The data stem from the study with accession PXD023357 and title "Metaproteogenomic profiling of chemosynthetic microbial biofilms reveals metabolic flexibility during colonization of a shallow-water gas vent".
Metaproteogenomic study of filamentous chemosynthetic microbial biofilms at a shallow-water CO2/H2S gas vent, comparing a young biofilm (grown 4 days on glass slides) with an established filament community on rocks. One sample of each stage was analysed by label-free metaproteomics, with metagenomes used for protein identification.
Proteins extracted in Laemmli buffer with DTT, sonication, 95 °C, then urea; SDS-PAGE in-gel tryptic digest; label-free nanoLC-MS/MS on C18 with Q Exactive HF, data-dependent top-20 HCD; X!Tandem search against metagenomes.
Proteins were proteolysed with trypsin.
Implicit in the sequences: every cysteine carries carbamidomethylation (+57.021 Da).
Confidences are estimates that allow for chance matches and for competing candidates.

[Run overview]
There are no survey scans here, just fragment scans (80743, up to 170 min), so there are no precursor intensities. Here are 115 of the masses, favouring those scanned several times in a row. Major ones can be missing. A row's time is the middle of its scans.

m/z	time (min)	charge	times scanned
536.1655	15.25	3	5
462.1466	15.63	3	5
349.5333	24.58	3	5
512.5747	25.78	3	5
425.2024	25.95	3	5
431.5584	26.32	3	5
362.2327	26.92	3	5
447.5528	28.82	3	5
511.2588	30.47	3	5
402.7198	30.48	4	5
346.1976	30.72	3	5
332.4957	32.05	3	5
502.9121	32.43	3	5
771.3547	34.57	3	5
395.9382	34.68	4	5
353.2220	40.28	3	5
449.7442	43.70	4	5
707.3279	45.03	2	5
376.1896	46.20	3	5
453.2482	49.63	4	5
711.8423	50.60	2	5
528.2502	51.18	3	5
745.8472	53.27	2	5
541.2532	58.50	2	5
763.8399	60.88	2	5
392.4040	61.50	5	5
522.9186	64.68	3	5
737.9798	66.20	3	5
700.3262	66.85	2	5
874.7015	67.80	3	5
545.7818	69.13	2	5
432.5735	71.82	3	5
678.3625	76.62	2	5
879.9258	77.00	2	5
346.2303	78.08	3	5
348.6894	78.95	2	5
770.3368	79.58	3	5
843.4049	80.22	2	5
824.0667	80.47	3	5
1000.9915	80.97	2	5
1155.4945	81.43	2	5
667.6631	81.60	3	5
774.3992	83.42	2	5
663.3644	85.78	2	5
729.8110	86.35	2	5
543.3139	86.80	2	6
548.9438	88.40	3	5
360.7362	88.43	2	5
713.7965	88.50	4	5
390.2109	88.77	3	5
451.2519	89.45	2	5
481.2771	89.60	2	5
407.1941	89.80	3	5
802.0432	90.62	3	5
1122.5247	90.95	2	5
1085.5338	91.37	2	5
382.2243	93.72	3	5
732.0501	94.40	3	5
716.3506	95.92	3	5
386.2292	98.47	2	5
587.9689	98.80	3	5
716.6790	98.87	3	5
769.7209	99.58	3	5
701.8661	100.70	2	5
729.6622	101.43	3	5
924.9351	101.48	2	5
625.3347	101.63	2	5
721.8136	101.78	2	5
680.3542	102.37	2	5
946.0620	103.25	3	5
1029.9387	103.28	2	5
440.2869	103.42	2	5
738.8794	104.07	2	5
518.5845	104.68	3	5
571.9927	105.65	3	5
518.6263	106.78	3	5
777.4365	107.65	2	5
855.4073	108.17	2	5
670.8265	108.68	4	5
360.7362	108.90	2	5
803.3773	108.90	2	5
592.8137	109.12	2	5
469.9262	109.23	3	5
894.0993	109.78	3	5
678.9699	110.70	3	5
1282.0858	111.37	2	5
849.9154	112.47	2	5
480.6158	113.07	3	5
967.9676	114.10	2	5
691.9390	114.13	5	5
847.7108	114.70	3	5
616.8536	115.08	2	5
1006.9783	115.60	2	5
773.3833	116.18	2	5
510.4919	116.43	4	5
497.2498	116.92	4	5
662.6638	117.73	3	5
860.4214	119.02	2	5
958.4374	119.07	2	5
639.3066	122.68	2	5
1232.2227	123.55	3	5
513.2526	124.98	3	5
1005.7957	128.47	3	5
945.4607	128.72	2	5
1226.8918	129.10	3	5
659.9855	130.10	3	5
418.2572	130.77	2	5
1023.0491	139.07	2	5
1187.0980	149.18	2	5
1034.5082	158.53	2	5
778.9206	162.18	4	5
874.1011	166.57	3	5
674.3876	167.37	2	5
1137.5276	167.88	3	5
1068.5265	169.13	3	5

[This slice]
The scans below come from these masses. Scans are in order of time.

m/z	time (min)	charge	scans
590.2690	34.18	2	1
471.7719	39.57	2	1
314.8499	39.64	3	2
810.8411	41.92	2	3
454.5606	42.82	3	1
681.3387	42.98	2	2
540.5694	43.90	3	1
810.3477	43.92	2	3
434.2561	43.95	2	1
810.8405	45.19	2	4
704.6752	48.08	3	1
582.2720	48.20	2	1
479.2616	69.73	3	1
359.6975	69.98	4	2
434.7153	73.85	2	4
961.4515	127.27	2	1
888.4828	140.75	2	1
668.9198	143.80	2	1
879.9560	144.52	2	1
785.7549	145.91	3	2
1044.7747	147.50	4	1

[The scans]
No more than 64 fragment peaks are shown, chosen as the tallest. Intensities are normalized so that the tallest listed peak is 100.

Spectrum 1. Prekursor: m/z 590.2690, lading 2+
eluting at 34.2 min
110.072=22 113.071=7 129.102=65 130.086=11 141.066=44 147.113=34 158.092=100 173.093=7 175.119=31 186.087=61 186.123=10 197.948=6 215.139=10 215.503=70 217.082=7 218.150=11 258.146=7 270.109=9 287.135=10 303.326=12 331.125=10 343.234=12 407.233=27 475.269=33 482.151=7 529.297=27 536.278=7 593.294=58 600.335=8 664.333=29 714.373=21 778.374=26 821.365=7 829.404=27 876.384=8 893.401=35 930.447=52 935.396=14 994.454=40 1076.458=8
Labelled peaks:
129.102 y1-H2O
130.086 y1-NH3
147.113 y1
158.092 a2
173.093 int AT
186.087 b2
217.082 int TD
270.109 b3-NH3
287.135 b3
331.125 int TDN
343.234 y3-CH4SO
407.233 y3
529.297 y5-CH4SO
536.278 y4
593.294 y5
600.335 y6-CH4SO
664.333 y6
714.373 y7-CH4SO
778.374 y7
829.404 y8-CH4SO
876.384 y8-NH3
893.401 y8
930.447 y9-CH4SO
994.454 y9
Candidates, best first:
  NATDNAGEM(+15.99)IK (prob. 99%)

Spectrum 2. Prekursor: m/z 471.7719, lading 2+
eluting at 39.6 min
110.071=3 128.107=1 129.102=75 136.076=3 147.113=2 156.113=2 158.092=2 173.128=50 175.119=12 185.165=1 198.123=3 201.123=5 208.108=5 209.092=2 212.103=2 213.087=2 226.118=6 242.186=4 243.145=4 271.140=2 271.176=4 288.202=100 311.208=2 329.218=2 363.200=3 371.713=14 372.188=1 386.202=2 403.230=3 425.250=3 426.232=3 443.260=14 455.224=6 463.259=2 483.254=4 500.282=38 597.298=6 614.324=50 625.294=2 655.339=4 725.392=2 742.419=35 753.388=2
Labelled peaks:
158.092 y1-NH3
173.128 a2
175.119 y1
201.123 b2
212.103 int NP
213.087 int PD
242.186 int LK
243.145 int KN
271.176 y2-NH3
288.202 y2
311.208 b3-H2O
329.218 b3
363.200 y6-NH3++
371.713 y6++
386.202 y3-NH3
403.230 y3
425.250 b4-H2O
426.232 b4-NH3
443.260 b4
455.224 int KNPD
463.259 parent-NH3++
483.254 y4-NH3
500.282 y4
597.298 y5-NH3
614.324 y5
655.339 b6
725.392 y6-NH3
742.419 y6
Candidates, best first:
  SLKNPDLR (prob. 99%)

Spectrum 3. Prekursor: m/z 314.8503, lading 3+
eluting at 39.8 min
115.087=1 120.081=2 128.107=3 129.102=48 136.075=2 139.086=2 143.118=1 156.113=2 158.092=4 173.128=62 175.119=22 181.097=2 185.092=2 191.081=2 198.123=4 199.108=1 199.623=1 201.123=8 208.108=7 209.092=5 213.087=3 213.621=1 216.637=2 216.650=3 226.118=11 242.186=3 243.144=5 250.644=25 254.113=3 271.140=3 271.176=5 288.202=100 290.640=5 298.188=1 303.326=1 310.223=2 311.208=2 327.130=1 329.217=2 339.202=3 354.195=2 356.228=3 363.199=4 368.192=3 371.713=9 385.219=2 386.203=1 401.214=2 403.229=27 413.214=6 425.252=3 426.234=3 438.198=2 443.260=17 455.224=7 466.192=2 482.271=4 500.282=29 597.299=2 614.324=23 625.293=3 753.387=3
Same neutral mass as scan 2, at another charge and at about the same time. Recurring here: scan 2's b3, b4, y1, y2, y3, y4, y5 and y6++.
Labelled peaks:
158.092 y1-NH3
173.128 a2
175.119 y1
185.092 int PD-CO
201.123 b2
213.087 int PD
213.621 b4-NH3++
242.186 int LK
243.144 int KN
250.644 y4++
271.176 y2-NH3
288.202 y2
311.208 b3-H2O
327.130 int NPD
329.217 b3
356.228 int LKN
363.199 y6-NH3++
371.713 y6++
385.219 y3-H2O
386.203 y3-NH3
403.229 y3
425.252 b4-H2O
426.234 b4-NH3
443.260 b4
455.224 int KNPD
482.271 y4-H2O
500.282 y4
597.299 y5-NH3
614.324 y5
Candidates, best first:
  SLKNPDLR (prob. 99%)

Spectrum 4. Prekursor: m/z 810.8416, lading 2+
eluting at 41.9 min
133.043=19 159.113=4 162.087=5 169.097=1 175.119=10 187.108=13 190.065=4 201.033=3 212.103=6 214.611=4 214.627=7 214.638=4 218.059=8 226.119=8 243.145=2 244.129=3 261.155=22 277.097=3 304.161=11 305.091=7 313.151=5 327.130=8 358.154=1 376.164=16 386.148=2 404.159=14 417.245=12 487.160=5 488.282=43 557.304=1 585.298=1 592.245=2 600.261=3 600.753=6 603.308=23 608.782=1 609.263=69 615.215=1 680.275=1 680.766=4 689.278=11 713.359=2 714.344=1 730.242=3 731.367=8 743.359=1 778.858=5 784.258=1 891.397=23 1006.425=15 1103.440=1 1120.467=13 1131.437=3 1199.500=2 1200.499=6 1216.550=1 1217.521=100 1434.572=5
Labelled peaks:
133.043 C(cam) immonium
159.113 a2
169.097 b2-H2O
175.119 y1
187.108 b2
190.065 int GC-CO
212.103 int PN
218.059 int GC
226.119 b3-H2O
244.129 b3
304.161 y2
305.091 int SGC
327.130 int PND
376.164 a4
386.148 b4-H2O
404.159 b4
417.245 y3
487.160 int CPND
488.282 y4
585.298 y5-H2O
600.261 y10-H2O++
600.753 y10-NH3++
603.308 y5
609.263 y10++
615.215 int PNDCQ
680.275 y11-H2O++
680.766 y11-NH3++
689.278 y11++
713.359 y6-H2O
714.344 y6-NH3
730.242 int PNDCQN(+0.98)
731.367 y6
891.397 y7
1006.425 y8
1103.440 y9-NH3
1120.467 y9
1199.500 y10-H2O
1200.499 y10-NH3
1217.521 y10
1434.572 y12
Candidates, best first:
  VSGCPNDCQN(+0.98)AIER (prob. 98%)

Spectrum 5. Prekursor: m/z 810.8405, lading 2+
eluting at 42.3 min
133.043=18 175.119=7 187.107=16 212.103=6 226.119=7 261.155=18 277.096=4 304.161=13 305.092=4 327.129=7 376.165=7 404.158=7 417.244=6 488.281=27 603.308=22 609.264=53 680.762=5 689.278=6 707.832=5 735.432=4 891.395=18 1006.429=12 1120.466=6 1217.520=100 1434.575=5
Same precursor as scan 4 and at about the same time. Shared peaks include scan 4's y5, y7, y8, y9, y10, y10++, y11++ and y12.
Labelled peaks:
133.043 C(cam) immonium
175.119 y1
187.107 b2
212.103 int PN
226.119 b3-H2O
304.161 y2
305.092 int SGC
327.129 int PND
376.165 a4
404.158 b4
417.244 y3
488.281 y4
603.308 y5
609.264 y10++
680.762 y11-NH3++
689.278 y11++
891.395 y7
1006.429 y8
1120.466 y9
1217.520 y10
1434.575 y12
Candidates, best first:
  VSGCPNDCQN(+0.98)AIER (prob. 98%)

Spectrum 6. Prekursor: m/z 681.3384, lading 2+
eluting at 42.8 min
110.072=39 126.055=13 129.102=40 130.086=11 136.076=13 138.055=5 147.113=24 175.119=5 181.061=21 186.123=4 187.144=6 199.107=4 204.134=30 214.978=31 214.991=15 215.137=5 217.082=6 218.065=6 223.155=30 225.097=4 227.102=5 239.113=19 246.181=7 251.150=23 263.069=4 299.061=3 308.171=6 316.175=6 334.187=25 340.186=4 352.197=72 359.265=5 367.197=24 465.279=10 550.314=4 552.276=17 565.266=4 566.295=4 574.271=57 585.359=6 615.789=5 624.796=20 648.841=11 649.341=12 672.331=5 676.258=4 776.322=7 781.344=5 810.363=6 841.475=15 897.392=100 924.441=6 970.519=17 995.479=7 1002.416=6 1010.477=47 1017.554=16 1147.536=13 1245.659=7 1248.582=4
Labelled peaks:
110.072 H immonium
129.102 y1-H2O
130.086 y1-NH3
136.076 Y immonium
147.113 y1
186.123 y2-H2O
187.144 a2
204.134 y2
215.137 b2
217.082 int SE
223.155 int HI-CO
239.113 int TH
251.150 int HI
334.187 b3-H2O
352.197 b3
367.197 y3
465.279 b4
552.276 y6
565.266 y11-H2O++
574.271 y11++
615.789 y12-H2O++
624.796 y12++
672.331 parent-H2O++
810.363 y8
897.392 y9
924.441 b9
995.479 b10
1010.477 y10
1147.536 y11
1248.582 y12
Candidates, best first:
  ITHISEEGGAYGK (prob. 99%)

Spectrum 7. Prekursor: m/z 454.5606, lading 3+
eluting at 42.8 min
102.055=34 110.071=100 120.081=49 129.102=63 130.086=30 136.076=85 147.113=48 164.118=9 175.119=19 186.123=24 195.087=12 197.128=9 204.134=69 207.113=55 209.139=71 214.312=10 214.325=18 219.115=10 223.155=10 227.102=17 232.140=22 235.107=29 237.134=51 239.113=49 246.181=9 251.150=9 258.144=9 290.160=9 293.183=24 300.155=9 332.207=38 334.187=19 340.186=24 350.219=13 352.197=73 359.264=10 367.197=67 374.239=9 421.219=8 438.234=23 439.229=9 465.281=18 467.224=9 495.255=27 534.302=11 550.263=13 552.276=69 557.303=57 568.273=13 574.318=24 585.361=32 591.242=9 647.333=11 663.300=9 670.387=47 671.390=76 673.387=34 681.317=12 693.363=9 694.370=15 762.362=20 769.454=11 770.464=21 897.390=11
Same neutral mass as scan 6, in a different charge state and at about the same time. Recurring here: that scan's b3, b4, y1, y2, y3, y6 and y9.
Labelled peaks:
102.055 E immonium
110.071 H immonium
129.102 y1-H2O
130.086 y1-NH3
136.076 Y immonium
147.113 y1
186.123 y2-H2O
197.128 b2-H2O
204.134 y2
334.187 b3-H2O
352.197 b3
367.197 y3
438.234 y4
439.229 int THIS
465.281 b4
467.224 int HISE
495.255 y5
534.302 b5-H2O
552.276 y6
681.317 y7
897.390 y9
Candidates, best first:
  ITHISEEGGAYGK (prob. 99%)

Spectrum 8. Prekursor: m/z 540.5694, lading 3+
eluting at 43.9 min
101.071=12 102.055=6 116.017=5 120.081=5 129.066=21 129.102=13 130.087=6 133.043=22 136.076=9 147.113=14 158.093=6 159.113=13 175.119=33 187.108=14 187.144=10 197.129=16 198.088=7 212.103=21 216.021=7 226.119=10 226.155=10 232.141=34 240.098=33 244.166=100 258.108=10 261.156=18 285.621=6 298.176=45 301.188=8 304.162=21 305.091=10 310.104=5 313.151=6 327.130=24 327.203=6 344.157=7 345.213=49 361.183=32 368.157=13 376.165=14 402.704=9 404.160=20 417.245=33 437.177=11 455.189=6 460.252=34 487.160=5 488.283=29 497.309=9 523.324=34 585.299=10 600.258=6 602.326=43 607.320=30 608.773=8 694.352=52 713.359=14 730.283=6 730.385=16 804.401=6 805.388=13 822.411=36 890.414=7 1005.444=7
Relative to scan 5, the neutral mass is about 0.98 Da lighter. The peaks in common include that scan's b2, b4, y1, y2, y3 and y4. Shifted by that mass, divided by the ion's charge: scan 5's y5 to 602.326, y7 to 890.414, y8 to 1005.444, y10++ to 608.773.
Labelled peaks:
101.071 Q immonium
102.055 E immonium
133.043 C(cam) immonium
158.093 y1-NH3
159.113 a2
175.119 y1
187.108 b2
226.119 b3-H2O
304.162 y2
305.091 int SGC
327.130 int PND
376.165 a4
404.160 b4
417.245 y3
487.160 int CPND
488.283 y4
585.299 y5-NH3
600.258 y10-NH3++
602.326 y5
608.773 y10++
713.359 y6-NH3
730.283 b7
730.385 y6
890.414 y7
1005.444 y8
Candidates, best first:
  VSGCPNDCQNAIER (prob. 99%)

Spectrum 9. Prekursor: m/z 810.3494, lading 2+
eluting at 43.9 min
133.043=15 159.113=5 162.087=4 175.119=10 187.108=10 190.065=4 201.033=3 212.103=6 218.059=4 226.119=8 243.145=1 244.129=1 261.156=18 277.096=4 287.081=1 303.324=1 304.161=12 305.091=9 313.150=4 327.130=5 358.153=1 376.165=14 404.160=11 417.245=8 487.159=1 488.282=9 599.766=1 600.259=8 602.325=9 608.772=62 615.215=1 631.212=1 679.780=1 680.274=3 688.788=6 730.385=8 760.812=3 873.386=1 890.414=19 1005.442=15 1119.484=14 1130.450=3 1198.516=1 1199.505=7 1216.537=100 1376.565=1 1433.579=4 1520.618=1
The same neutral mass as scan 8, at another charge and at about the same time. Shared peaks include that scan's y2, y3, y4, y5, y6, y7, y8 and y10++.
Labelled peaks:
133.043 C(cam) immonium
159.113 a2
175.119 y1
187.108 b2
190.065 int GC-CO
212.103 int PN
218.059 int GC
226.119 b3-H2O
244.129 b3
287.081 int SGC-H2O
304.161 y2
305.091 int SGC
327.130 int PND
376.165 a4
404.160 b4
417.245 y3
487.159 int CPND
488.282 y4
599.766 y10-H2O++
600.259 y10-NH3++
602.325 y5
608.772 y10++
615.215 int PNDCQ
679.780 y11-H2O++
680.274 y11-NH3++
688.788 y11++
730.385 y6
760.812 y13++
873.386 y7-NH3
890.414 y7
1005.442 y8
1119.484 y9
1198.516 y10-H2O
1199.505 y10-NH3
1216.537 y10
1376.565 y11
1433.579 y12
1520.618 y13
Candidates, best first:
  VSGCPNDCQNAIER (prob. 99%)

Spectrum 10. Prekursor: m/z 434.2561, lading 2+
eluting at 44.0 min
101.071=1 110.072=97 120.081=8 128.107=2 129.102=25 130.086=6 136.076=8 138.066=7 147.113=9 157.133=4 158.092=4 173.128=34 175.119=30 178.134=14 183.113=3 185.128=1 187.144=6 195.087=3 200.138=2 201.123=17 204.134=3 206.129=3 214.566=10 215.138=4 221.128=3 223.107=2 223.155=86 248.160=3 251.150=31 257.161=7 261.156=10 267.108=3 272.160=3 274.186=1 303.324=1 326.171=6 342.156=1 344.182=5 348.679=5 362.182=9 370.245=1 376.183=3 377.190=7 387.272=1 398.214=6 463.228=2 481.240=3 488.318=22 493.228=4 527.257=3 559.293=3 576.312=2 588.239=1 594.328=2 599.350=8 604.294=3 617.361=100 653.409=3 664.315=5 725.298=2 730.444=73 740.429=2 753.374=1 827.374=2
Labelled peaks:
110.072 H immonium
158.092 y1-NH3
175.119 y1
187.144 int TL-CO
215.138 int TL
223.155 a2
251.150 b2
257.161 y2-NH3
274.186 y2
326.171 int LET-H2O
344.182 int LET
362.182 b3-H2O
370.245 y3-NH3
387.272 y3
463.228 b4-H2O
481.240 b4
488.318 y4
576.312 b5-H2O
594.328 b5
599.350 y5-H2O
617.361 y5
730.444 y6
Candidates, best first:
  HLETLVR (prob. 99%)

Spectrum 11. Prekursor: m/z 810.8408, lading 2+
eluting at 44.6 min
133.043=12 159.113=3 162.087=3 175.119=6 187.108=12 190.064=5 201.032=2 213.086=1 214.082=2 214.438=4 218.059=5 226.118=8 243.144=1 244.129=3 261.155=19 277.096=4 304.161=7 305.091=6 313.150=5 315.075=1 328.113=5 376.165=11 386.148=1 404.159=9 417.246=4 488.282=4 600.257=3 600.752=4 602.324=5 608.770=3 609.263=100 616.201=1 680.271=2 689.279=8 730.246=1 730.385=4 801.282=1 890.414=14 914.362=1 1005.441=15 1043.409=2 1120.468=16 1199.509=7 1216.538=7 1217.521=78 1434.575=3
The same precursor as scan 5, but 2 min later. A modification may sit on another residue here, which would move the fragments between the two sites. Shared peaks include scan 5's y2, y3, y4, y9, y10, y10++, y11++ and y12.
Labelled peaks:
133.043 C(cam) immonium
159.113 a2
175.119 y1
187.108 b2
190.064 int GC-CO
213.086 int PN(+0.98)
218.059 int GC
226.118 b3-H2O
244.129 b3
304.161 y2
305.091 int SGC
328.113 int PN(+0.98)D
376.165 a4
386.148 b4-H2O
404.159 b4
417.246 y3
488.282 y4
600.257 y10-H2O++
600.752 y10-NH3++
602.324 y5
609.263 y10++
616.201 int PN(+0.98)DCQ
680.271 y11-H2O++
689.279 y11++
730.246 int PN(+0.98)DCQN
730.385 y6
890.414 y7
1005.441 y8
1120.468 y9
1199.509 y10-H2O
1217.521 y10
1434.575 y12
Candidates, best first:
  VSGCPN(+0.98)DCQNAIER (prob. 99%)

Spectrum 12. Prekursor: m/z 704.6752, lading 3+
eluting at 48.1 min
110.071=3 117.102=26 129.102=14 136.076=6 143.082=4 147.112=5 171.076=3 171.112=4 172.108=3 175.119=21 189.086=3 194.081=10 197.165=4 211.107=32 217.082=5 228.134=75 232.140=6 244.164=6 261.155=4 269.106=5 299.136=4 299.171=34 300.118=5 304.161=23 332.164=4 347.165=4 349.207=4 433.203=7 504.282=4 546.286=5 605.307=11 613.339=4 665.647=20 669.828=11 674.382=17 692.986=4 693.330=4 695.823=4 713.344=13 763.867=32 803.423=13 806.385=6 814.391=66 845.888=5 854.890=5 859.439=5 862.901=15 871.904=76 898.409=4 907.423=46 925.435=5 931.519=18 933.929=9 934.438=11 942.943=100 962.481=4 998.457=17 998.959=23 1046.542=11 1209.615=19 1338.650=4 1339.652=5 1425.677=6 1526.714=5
Labelled peaks:
136.076 Y immonium
143.082 int AA
175.119 y1
211.107 b2-NH3
228.134 b2
299.171 b3
304.161 y2
669.828 y10++
713.344 y11++
763.867 y12++
814.391 y13++
862.901 y14-H2O++
871.904 y14++
898.409 y15-H2O++
907.423 y15++
933.929 y16-H2O++
934.438 y16-NH3++
942.943 y16++
998.457 y17-NH3++
998.959 y17-NH3++ isotope
1338.650 y10
1339.652 y10 isotope
1425.677 y11
1526.714 y12
Candidates, best first:
  VQAAN(+0.98)TTSDYDREKLDER (prob. 90%)

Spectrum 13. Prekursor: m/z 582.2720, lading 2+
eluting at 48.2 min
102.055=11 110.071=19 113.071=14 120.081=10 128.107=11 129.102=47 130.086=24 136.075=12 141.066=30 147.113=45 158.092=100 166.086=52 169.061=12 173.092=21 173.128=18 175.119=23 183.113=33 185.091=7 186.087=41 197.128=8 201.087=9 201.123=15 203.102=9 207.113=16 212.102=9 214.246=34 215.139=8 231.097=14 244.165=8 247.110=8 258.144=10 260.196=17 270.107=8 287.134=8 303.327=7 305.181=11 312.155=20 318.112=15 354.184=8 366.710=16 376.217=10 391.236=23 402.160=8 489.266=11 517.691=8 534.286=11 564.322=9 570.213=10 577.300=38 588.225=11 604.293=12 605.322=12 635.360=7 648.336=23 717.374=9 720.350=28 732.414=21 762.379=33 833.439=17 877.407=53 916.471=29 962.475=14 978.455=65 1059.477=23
Relative to scan 1, the neutral mass is about 15.99 Da lighter. Shared peaks include scan 1's b2, b3 and y1. Shifted by that mass: that scan's y3 to 391.236, y5 to 577.300, y6 to 648.336, y7 to 762.379, y8 to 877.407.
Labelled peaks:
102.055 E immonium
129.102 y1-H2O
130.086 y1-NH3
147.113 y1
158.092 a2
169.061 b2-NH3
186.087 b2
260.196 y2
270.107 b3-NH3
287.134 b3
318.112 int GEM
391.236 y3
402.160 b4
570.213 b6-NH3
577.300 y5
648.336 y6
762.379 y7
877.407 y8
978.455 y9
Candidates, best first:
  NATDNAGEMIK (prob. 99%)

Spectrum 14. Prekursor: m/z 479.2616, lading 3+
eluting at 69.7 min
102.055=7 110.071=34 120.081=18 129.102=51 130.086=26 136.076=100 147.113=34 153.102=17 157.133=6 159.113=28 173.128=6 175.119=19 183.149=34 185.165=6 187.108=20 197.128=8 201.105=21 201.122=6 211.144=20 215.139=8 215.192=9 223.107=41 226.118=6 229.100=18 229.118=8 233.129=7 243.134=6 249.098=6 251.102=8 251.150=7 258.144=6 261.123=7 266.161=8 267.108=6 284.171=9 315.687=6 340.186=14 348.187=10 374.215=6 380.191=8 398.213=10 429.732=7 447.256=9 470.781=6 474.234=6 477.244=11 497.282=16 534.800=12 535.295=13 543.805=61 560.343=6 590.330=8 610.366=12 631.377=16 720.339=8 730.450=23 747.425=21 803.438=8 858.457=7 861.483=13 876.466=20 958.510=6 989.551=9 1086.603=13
Labelled peaks:
102.055 E immonium
110.071 H immonium
129.102 y1-H2O
130.086 y1-NH3
136.076 Y immonium
147.113 y1
159.113 a2
183.149 int PI-CO
187.108 b2
211.144 int PI
215.139 int IE-CO
223.107 int SY-CO
233.129 int YP-CO
243.134 int IE
249.098 int EH-H2O
251.102 int SY
251.150 int HI
261.123 int YP
266.161 y2-H2O
267.108 int EH
284.171 y2
340.186 int PIE
374.215 y6++
380.191 int IEH
398.213 y3
429.732 y7-H2O++
477.244 int PIEH
497.282 y4
534.800 y9-H2O++
535.295 y9-NH3++
543.805 y9++
590.330 int PIEHI
610.366 y5
747.425 y6
858.457 y7-H2O
876.466 y7
989.551 y8
1086.603 y9
Candidates, best first:
  VSYPIEHIVNHK (prob. 99%)

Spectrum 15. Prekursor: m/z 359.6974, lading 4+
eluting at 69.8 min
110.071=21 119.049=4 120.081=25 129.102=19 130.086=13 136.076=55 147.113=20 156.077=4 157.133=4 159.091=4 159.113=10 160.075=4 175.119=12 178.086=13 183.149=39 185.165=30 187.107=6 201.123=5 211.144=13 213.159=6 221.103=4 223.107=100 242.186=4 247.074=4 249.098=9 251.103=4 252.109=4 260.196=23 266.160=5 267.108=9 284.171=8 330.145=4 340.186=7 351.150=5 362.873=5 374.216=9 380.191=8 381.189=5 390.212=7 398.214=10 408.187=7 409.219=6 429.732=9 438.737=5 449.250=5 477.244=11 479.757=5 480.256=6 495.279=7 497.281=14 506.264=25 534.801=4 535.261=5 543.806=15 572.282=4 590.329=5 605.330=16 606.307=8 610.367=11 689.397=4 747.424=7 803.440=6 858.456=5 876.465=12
The same neutral mass as scan 14, in a different charge state and at about the same time. Recurring here: scan 14's y2, y3, y4, y5, y6, y6++, y7 and y9++.
Labelled peaks:
110.071 H immonium
129.102 y1-H2O
130.086 y1-NH3
136.076 Y immonium
147.113 y1
159.113 a2
187.107 b2
266.160 y2-H2O
284.171 y2
340.186 int PIE
362.873 y9+++
374.216 y6++
380.191 int IEH
381.189 y3-NH3
398.214 y3
429.732 y7-H2O++
438.737 y7++
477.244 int PIEH
480.256 y4-NH3
495.279 y8++
497.281 y4
534.801 y9-H2O++
543.806 y9++
590.329 int PIEHI
610.367 y5
689.397 int PIEHIV
747.424 y6
858.456 y7-H2O
876.465 y7
Candidates, best first:
  VSYPIEHIVNHK (prob. 99%)

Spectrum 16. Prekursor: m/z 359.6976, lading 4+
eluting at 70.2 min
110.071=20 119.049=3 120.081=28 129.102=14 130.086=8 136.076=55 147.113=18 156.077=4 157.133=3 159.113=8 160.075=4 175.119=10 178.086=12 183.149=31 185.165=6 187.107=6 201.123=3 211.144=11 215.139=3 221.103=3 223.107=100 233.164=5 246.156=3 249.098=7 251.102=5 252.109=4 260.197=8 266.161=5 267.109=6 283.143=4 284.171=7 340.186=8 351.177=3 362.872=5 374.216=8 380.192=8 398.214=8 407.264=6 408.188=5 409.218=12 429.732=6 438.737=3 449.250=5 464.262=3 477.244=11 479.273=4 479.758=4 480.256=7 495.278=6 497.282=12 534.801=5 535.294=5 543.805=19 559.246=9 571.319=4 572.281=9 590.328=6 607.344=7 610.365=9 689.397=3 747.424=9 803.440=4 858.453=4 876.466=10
The same precursor as scan 15 and at about the same time. Shared peaks include that scan's y5, y6, y6++, y7, y7++, y8++, y9++ and y9+++.
Labelled peaks:
110.071 H immonium
129.102 y1-H2O
130.086 y1-NH3
136.076 Y immonium
147.113 y1
159.113 a2
187.107 b2
266.161 y2-H2O
284.171 y2
340.186 int PIE
351.177 int VNH
362.872 y9+++
374.216 y6++
380.192 int IEH
398.214 y3
429.732 y7-H2O++
438.737 y7++
464.262 int HIVN
477.244 int PIEH
479.273 y4-H2O
480.256 y4-NH3
495.278 y8++
497.282 y4
534.801 y9-H2O++
535.294 y9-NH3++
543.805 y9++
590.328 int PIEHI
610.365 y5
689.397 int PIEHIV
747.424 y6
858.453 y7-H2O
876.466 y7
Candidates, best first:
  VSYPIEHIVNHK (prob. 99%)

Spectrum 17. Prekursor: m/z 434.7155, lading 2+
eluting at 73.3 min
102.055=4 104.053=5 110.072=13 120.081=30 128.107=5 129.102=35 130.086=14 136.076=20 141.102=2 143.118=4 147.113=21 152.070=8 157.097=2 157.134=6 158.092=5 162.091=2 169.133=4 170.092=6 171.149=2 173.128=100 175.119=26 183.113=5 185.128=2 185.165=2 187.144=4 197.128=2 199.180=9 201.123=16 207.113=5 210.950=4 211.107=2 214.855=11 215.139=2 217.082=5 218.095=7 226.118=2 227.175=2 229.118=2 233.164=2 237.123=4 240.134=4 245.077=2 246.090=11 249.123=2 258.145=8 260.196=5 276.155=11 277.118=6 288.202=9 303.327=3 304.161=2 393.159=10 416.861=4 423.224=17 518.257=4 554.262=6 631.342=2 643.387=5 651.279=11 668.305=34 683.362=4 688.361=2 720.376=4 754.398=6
Labelled peaks:
102.055 E immonium
104.053 M immonium
120.081 F immonium
129.102 y1-H2O
130.086 y1-NH3
147.113 y1
173.128 a2
183.113 b2-H2O
201.123 b2
218.095 int NM-CO
246.090 int NM
249.123 int FE-CO
258.145 y2-H2O
276.155 y2
277.118 int FE
393.159 int NMF
423.224 y3
554.262 y4
651.279 y5-NH3
668.305 y5
Candidates, best first:
  SLNMFEK (prob. 95%)

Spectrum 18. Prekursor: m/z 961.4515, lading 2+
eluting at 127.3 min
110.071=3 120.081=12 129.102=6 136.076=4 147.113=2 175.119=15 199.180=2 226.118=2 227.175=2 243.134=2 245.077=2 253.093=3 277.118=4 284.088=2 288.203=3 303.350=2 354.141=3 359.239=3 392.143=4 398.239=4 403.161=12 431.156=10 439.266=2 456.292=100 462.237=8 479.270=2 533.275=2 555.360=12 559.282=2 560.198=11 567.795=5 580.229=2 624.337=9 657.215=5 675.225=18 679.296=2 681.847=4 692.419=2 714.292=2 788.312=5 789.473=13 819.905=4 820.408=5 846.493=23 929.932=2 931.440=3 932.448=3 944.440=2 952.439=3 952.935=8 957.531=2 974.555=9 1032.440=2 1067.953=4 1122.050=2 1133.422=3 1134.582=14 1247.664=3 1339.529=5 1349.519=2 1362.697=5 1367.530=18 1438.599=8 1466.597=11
Labelled peaks:
110.071 H immonium
120.081 F immonium
175.119 y1
245.077 int ED
277.118 int FE
284.088 b3
288.203 y2
359.239 y3
392.143 int DFE
403.161 a4
431.156 b4
439.266 y4-NH3
456.292 y4
479.270 y9-NH3++
555.360 y5
559.282 y10-NH3++
560.198 b5
567.795 y10++
624.337 y11++
657.215 b6-H2O
675.225 b6
681.847 y12++
692.419 y6
788.312 b7
789.473 y7
819.905 y14++
820.408 y14++ isotope
846.493 y8
952.439 parent-H2O++
952.935 parent-NH3++
957.531 y9-NH3
974.555 y9
1133.422 b10
1134.582 y10
1247.664 y11
1339.529 a12
1349.519 b12-H2O
1362.697 y12
1367.530 b12
1438.599 a13
1466.597 b13
Candidates, best first:
  (-17.03)-QGDFEDLCQGPHVPALR (prob. 99%)

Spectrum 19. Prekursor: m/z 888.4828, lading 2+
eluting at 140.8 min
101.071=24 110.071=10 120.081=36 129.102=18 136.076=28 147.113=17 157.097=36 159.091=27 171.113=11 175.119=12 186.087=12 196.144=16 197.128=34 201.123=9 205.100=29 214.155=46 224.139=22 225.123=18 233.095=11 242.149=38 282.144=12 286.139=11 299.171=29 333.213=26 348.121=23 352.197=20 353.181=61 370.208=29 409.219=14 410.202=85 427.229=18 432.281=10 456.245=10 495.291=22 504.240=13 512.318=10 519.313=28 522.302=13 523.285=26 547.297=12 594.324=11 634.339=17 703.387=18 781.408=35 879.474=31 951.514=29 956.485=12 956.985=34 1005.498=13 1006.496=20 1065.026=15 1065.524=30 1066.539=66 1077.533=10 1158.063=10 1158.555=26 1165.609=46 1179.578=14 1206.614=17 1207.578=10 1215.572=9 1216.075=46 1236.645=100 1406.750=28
Labelled peaks:
101.071 a1
120.081 F immonium
129.102 y1-H2O
147.113 y1
171.113 int GI
186.087 int QG
214.155 a2
224.139 b2-H2O
225.123 b2-NH3
242.149 b2
286.139 int AVD
299.171 int LQG
333.213 y3
352.197 b3-H2O
353.181 b3-NH3
370.208 b3
409.219 b4-H2O
410.202 b4-NH3
427.229 b4
432.281 y4
519.313 y5
522.302 b5-H2O
523.285 b5-NH3
594.324 b6-NH3
634.339 y6
781.408 y7
879.474 parent-H2O++
951.514 y9
1066.539 y10
1165.609 y11
1236.645 y12
1406.750 y14
Candidates, best first:
  QLQGIAVDAVFDSVSVK (prob. 99%)
Apparently also in the isolation window: TMDWSEPRPEWGLAGNMGVFAGPR (3+), giving y1 175.119, b2 233.095, b3 348.121, y5 547.297, y7 703.387, y10 1005.498

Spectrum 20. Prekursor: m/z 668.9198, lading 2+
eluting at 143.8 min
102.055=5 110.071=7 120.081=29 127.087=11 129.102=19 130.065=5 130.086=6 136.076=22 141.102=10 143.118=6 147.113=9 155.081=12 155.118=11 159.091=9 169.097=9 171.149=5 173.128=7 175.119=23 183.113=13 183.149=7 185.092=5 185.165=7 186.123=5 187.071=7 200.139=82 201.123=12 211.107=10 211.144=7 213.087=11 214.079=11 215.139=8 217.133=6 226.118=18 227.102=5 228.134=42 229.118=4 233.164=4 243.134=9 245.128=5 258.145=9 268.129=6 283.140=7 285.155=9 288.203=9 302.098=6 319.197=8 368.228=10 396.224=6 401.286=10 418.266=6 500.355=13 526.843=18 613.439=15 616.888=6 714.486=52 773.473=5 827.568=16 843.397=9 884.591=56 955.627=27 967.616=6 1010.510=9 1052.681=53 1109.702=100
Labelled peaks:
127.087 int GP-CO
141.102 int PA-CO
155.081 int GP
169.097 int PA
200.139 a2
211.107 b2-NH3
215.139 int LT
226.118 int GPA
228.134 b2
268.129 b3-NH3
283.140 int GPAG
285.155 b3
288.203 y2
401.286 y3
500.355 y4
526.843 y10++
613.439 y5
714.486 y6
827.568 y7
884.591 y8
955.627 y9
1052.681 y10
1109.702 y11
Candidates, best first:
  NIGPAGLTLVIVR(+14.02) (prob. 20%)
  NIGPAGLTIVLVR(+14.02) (prob. 20%)
  NIGPAGLTIVIVR(+14.02) (prob. 20%)

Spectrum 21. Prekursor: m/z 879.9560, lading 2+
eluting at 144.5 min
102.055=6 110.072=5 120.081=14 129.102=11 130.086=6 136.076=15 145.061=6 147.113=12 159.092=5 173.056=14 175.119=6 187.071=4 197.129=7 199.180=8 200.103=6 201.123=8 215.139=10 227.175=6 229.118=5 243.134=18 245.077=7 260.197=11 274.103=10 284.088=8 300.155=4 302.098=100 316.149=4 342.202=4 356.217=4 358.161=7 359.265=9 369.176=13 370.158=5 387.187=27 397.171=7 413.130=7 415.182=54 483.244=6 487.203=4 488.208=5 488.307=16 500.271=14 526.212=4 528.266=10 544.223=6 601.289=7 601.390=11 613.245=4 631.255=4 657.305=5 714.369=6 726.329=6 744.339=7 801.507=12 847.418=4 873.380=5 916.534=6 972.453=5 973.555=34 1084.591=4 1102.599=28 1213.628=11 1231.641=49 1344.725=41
Labelled peaks:
102.055 E immonium
129.102 y1-H2O
130.086 y1-NH3
145.061 a2
147.113 y1
173.056 b2
187.071 int GE
199.180 int II-CO
201.123 int SI
215.139 int EI-CO
227.175 int II
229.118 int EV
243.134 int EI
260.197 y2
274.103 a3
284.088 b3-H2O
300.155 int GEI
302.098 b3
316.149 int DSI
342.202 int IEV
356.217 int EII
359.265 y3
387.187 a4
397.171 b4-H2O
415.182 b4
488.307 y4
500.271 a5
528.266 b5
601.390 y5
657.305 b6
801.507 y7
916.534 y8
973.555 y9
1084.591 y10-H2O
1102.599 y10
1213.628 y11-H2O
1231.641 y11
1344.725 y12
Candidates, best first:
  DGEIIEEGDSIIEVIK (prob. 99%)

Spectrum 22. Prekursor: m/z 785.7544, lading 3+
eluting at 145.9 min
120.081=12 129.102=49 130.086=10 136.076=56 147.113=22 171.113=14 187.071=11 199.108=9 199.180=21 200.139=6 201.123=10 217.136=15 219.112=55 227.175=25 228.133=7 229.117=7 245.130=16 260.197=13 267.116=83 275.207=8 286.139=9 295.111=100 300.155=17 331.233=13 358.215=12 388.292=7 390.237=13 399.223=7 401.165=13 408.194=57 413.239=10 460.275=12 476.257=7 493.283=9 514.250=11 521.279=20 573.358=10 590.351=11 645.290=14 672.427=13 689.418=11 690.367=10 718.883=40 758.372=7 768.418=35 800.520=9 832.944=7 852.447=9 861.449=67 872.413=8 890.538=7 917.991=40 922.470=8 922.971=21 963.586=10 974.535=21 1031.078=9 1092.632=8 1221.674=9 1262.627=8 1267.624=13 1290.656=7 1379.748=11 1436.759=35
Labelled peaks:
129.102 y1-H2O
130.086 y1-NH3
136.076 Y immonium
147.113 y1
171.113 int LG
187.071 int GE
199.180 int IL-CO
201.123 int EV-CO
217.136 int MI-CO
227.175 int IL
229.117 int EV
245.130 int MI
260.197 y2
267.116 a2
286.139 int GEV
295.111 b2
300.155 int LGE
331.233 y3
358.215 int MIL
399.223 int LGEV
408.194 b3
413.239 int LLGE
460.275 y4
493.283 a4
521.279 b4
573.358 y5
672.427 y6
690.367 y12++
718.883 y13++
768.418 y14++
800.520 y7
832.944 y15++
852.447 y16-H2O++
861.449 y16++
917.991 y17++
963.586 y8
974.535 y18++
1031.078 y19++
1092.632 y9
1221.674 y10
1379.748 y12
1436.759 y13
Candidates, best first:
  YMILLGEVGGTEEYKVIEAIK (prob. 99%)

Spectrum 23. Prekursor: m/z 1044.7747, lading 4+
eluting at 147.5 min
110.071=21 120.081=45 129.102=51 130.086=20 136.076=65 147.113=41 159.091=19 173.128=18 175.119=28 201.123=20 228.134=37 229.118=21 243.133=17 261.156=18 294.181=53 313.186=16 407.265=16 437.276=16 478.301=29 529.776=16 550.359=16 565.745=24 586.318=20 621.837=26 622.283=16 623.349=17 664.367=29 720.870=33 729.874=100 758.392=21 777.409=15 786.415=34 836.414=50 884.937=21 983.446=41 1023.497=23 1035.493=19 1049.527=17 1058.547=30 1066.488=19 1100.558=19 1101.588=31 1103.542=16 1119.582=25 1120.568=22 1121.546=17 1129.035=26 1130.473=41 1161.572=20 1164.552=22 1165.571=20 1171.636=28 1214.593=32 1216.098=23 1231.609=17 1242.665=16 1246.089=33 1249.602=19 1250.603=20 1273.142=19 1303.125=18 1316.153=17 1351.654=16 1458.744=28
Labelled peaks:
120.081 F immonium
129.102 y1-H2O
130.086 y1-NH3
147.113 y1
228.134 b2
565.745 y10++
983.446 y9
1058.547 b10
1066.488 y10-CH4SO
1130.473 y10
1171.636 b11
1242.665 b12
1250.603 y23-NH3++
Candidates, best first:
  LNTSATIIDEIASVDLKIGIAETRSICGTM(+15.99)MFSGDLADK via the M+3 peak (prob. 55%)
  LNTSATIIDEIASVDLKIGIAETRSICGTMM(+15.99)FSGDLADK via the M+3 peak (prob. 5%)

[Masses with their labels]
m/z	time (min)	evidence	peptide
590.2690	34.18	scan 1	NATDNAGEM(+15.99)IK
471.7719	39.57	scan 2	SLKNPDLR
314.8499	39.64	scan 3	SLKNPDLR
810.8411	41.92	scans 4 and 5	VSGCPNDCQN(+0.98)AIER
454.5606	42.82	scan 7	ITHISEEGGAYGK
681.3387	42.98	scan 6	ITHISEEGGAYGK
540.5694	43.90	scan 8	VSGCPNDCQNAIER
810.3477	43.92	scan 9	VSGCPNDCQNAIER
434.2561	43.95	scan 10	HLETLVR
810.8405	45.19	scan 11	VSGCPN(+0.98)DCQNAIER
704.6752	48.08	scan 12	VQAAN(+0.98)TTSDYDREKLDER
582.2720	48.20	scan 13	NATDNAGEMIK
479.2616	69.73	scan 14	VSYPIEHIVNHK
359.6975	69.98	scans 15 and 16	VSYPIEHIVNHK
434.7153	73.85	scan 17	SLNMFEK
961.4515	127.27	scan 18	(-17.03)-QGDFEDLCQGPHVPALR
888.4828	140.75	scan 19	QLQGIAVDAVFDSVSVK
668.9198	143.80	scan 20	NIGPAGLTLVIVR(+14.02) (only a guess)
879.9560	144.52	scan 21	DGEIIEEGDSIIEVIK
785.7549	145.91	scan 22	YMILLGEVGGTEEYKVIEAIK
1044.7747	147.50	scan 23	LNTSATIIDEIASVDLKIGIAETRSICGTM(+15.99)MFSGDLADK via the M+3 peak (uncertain)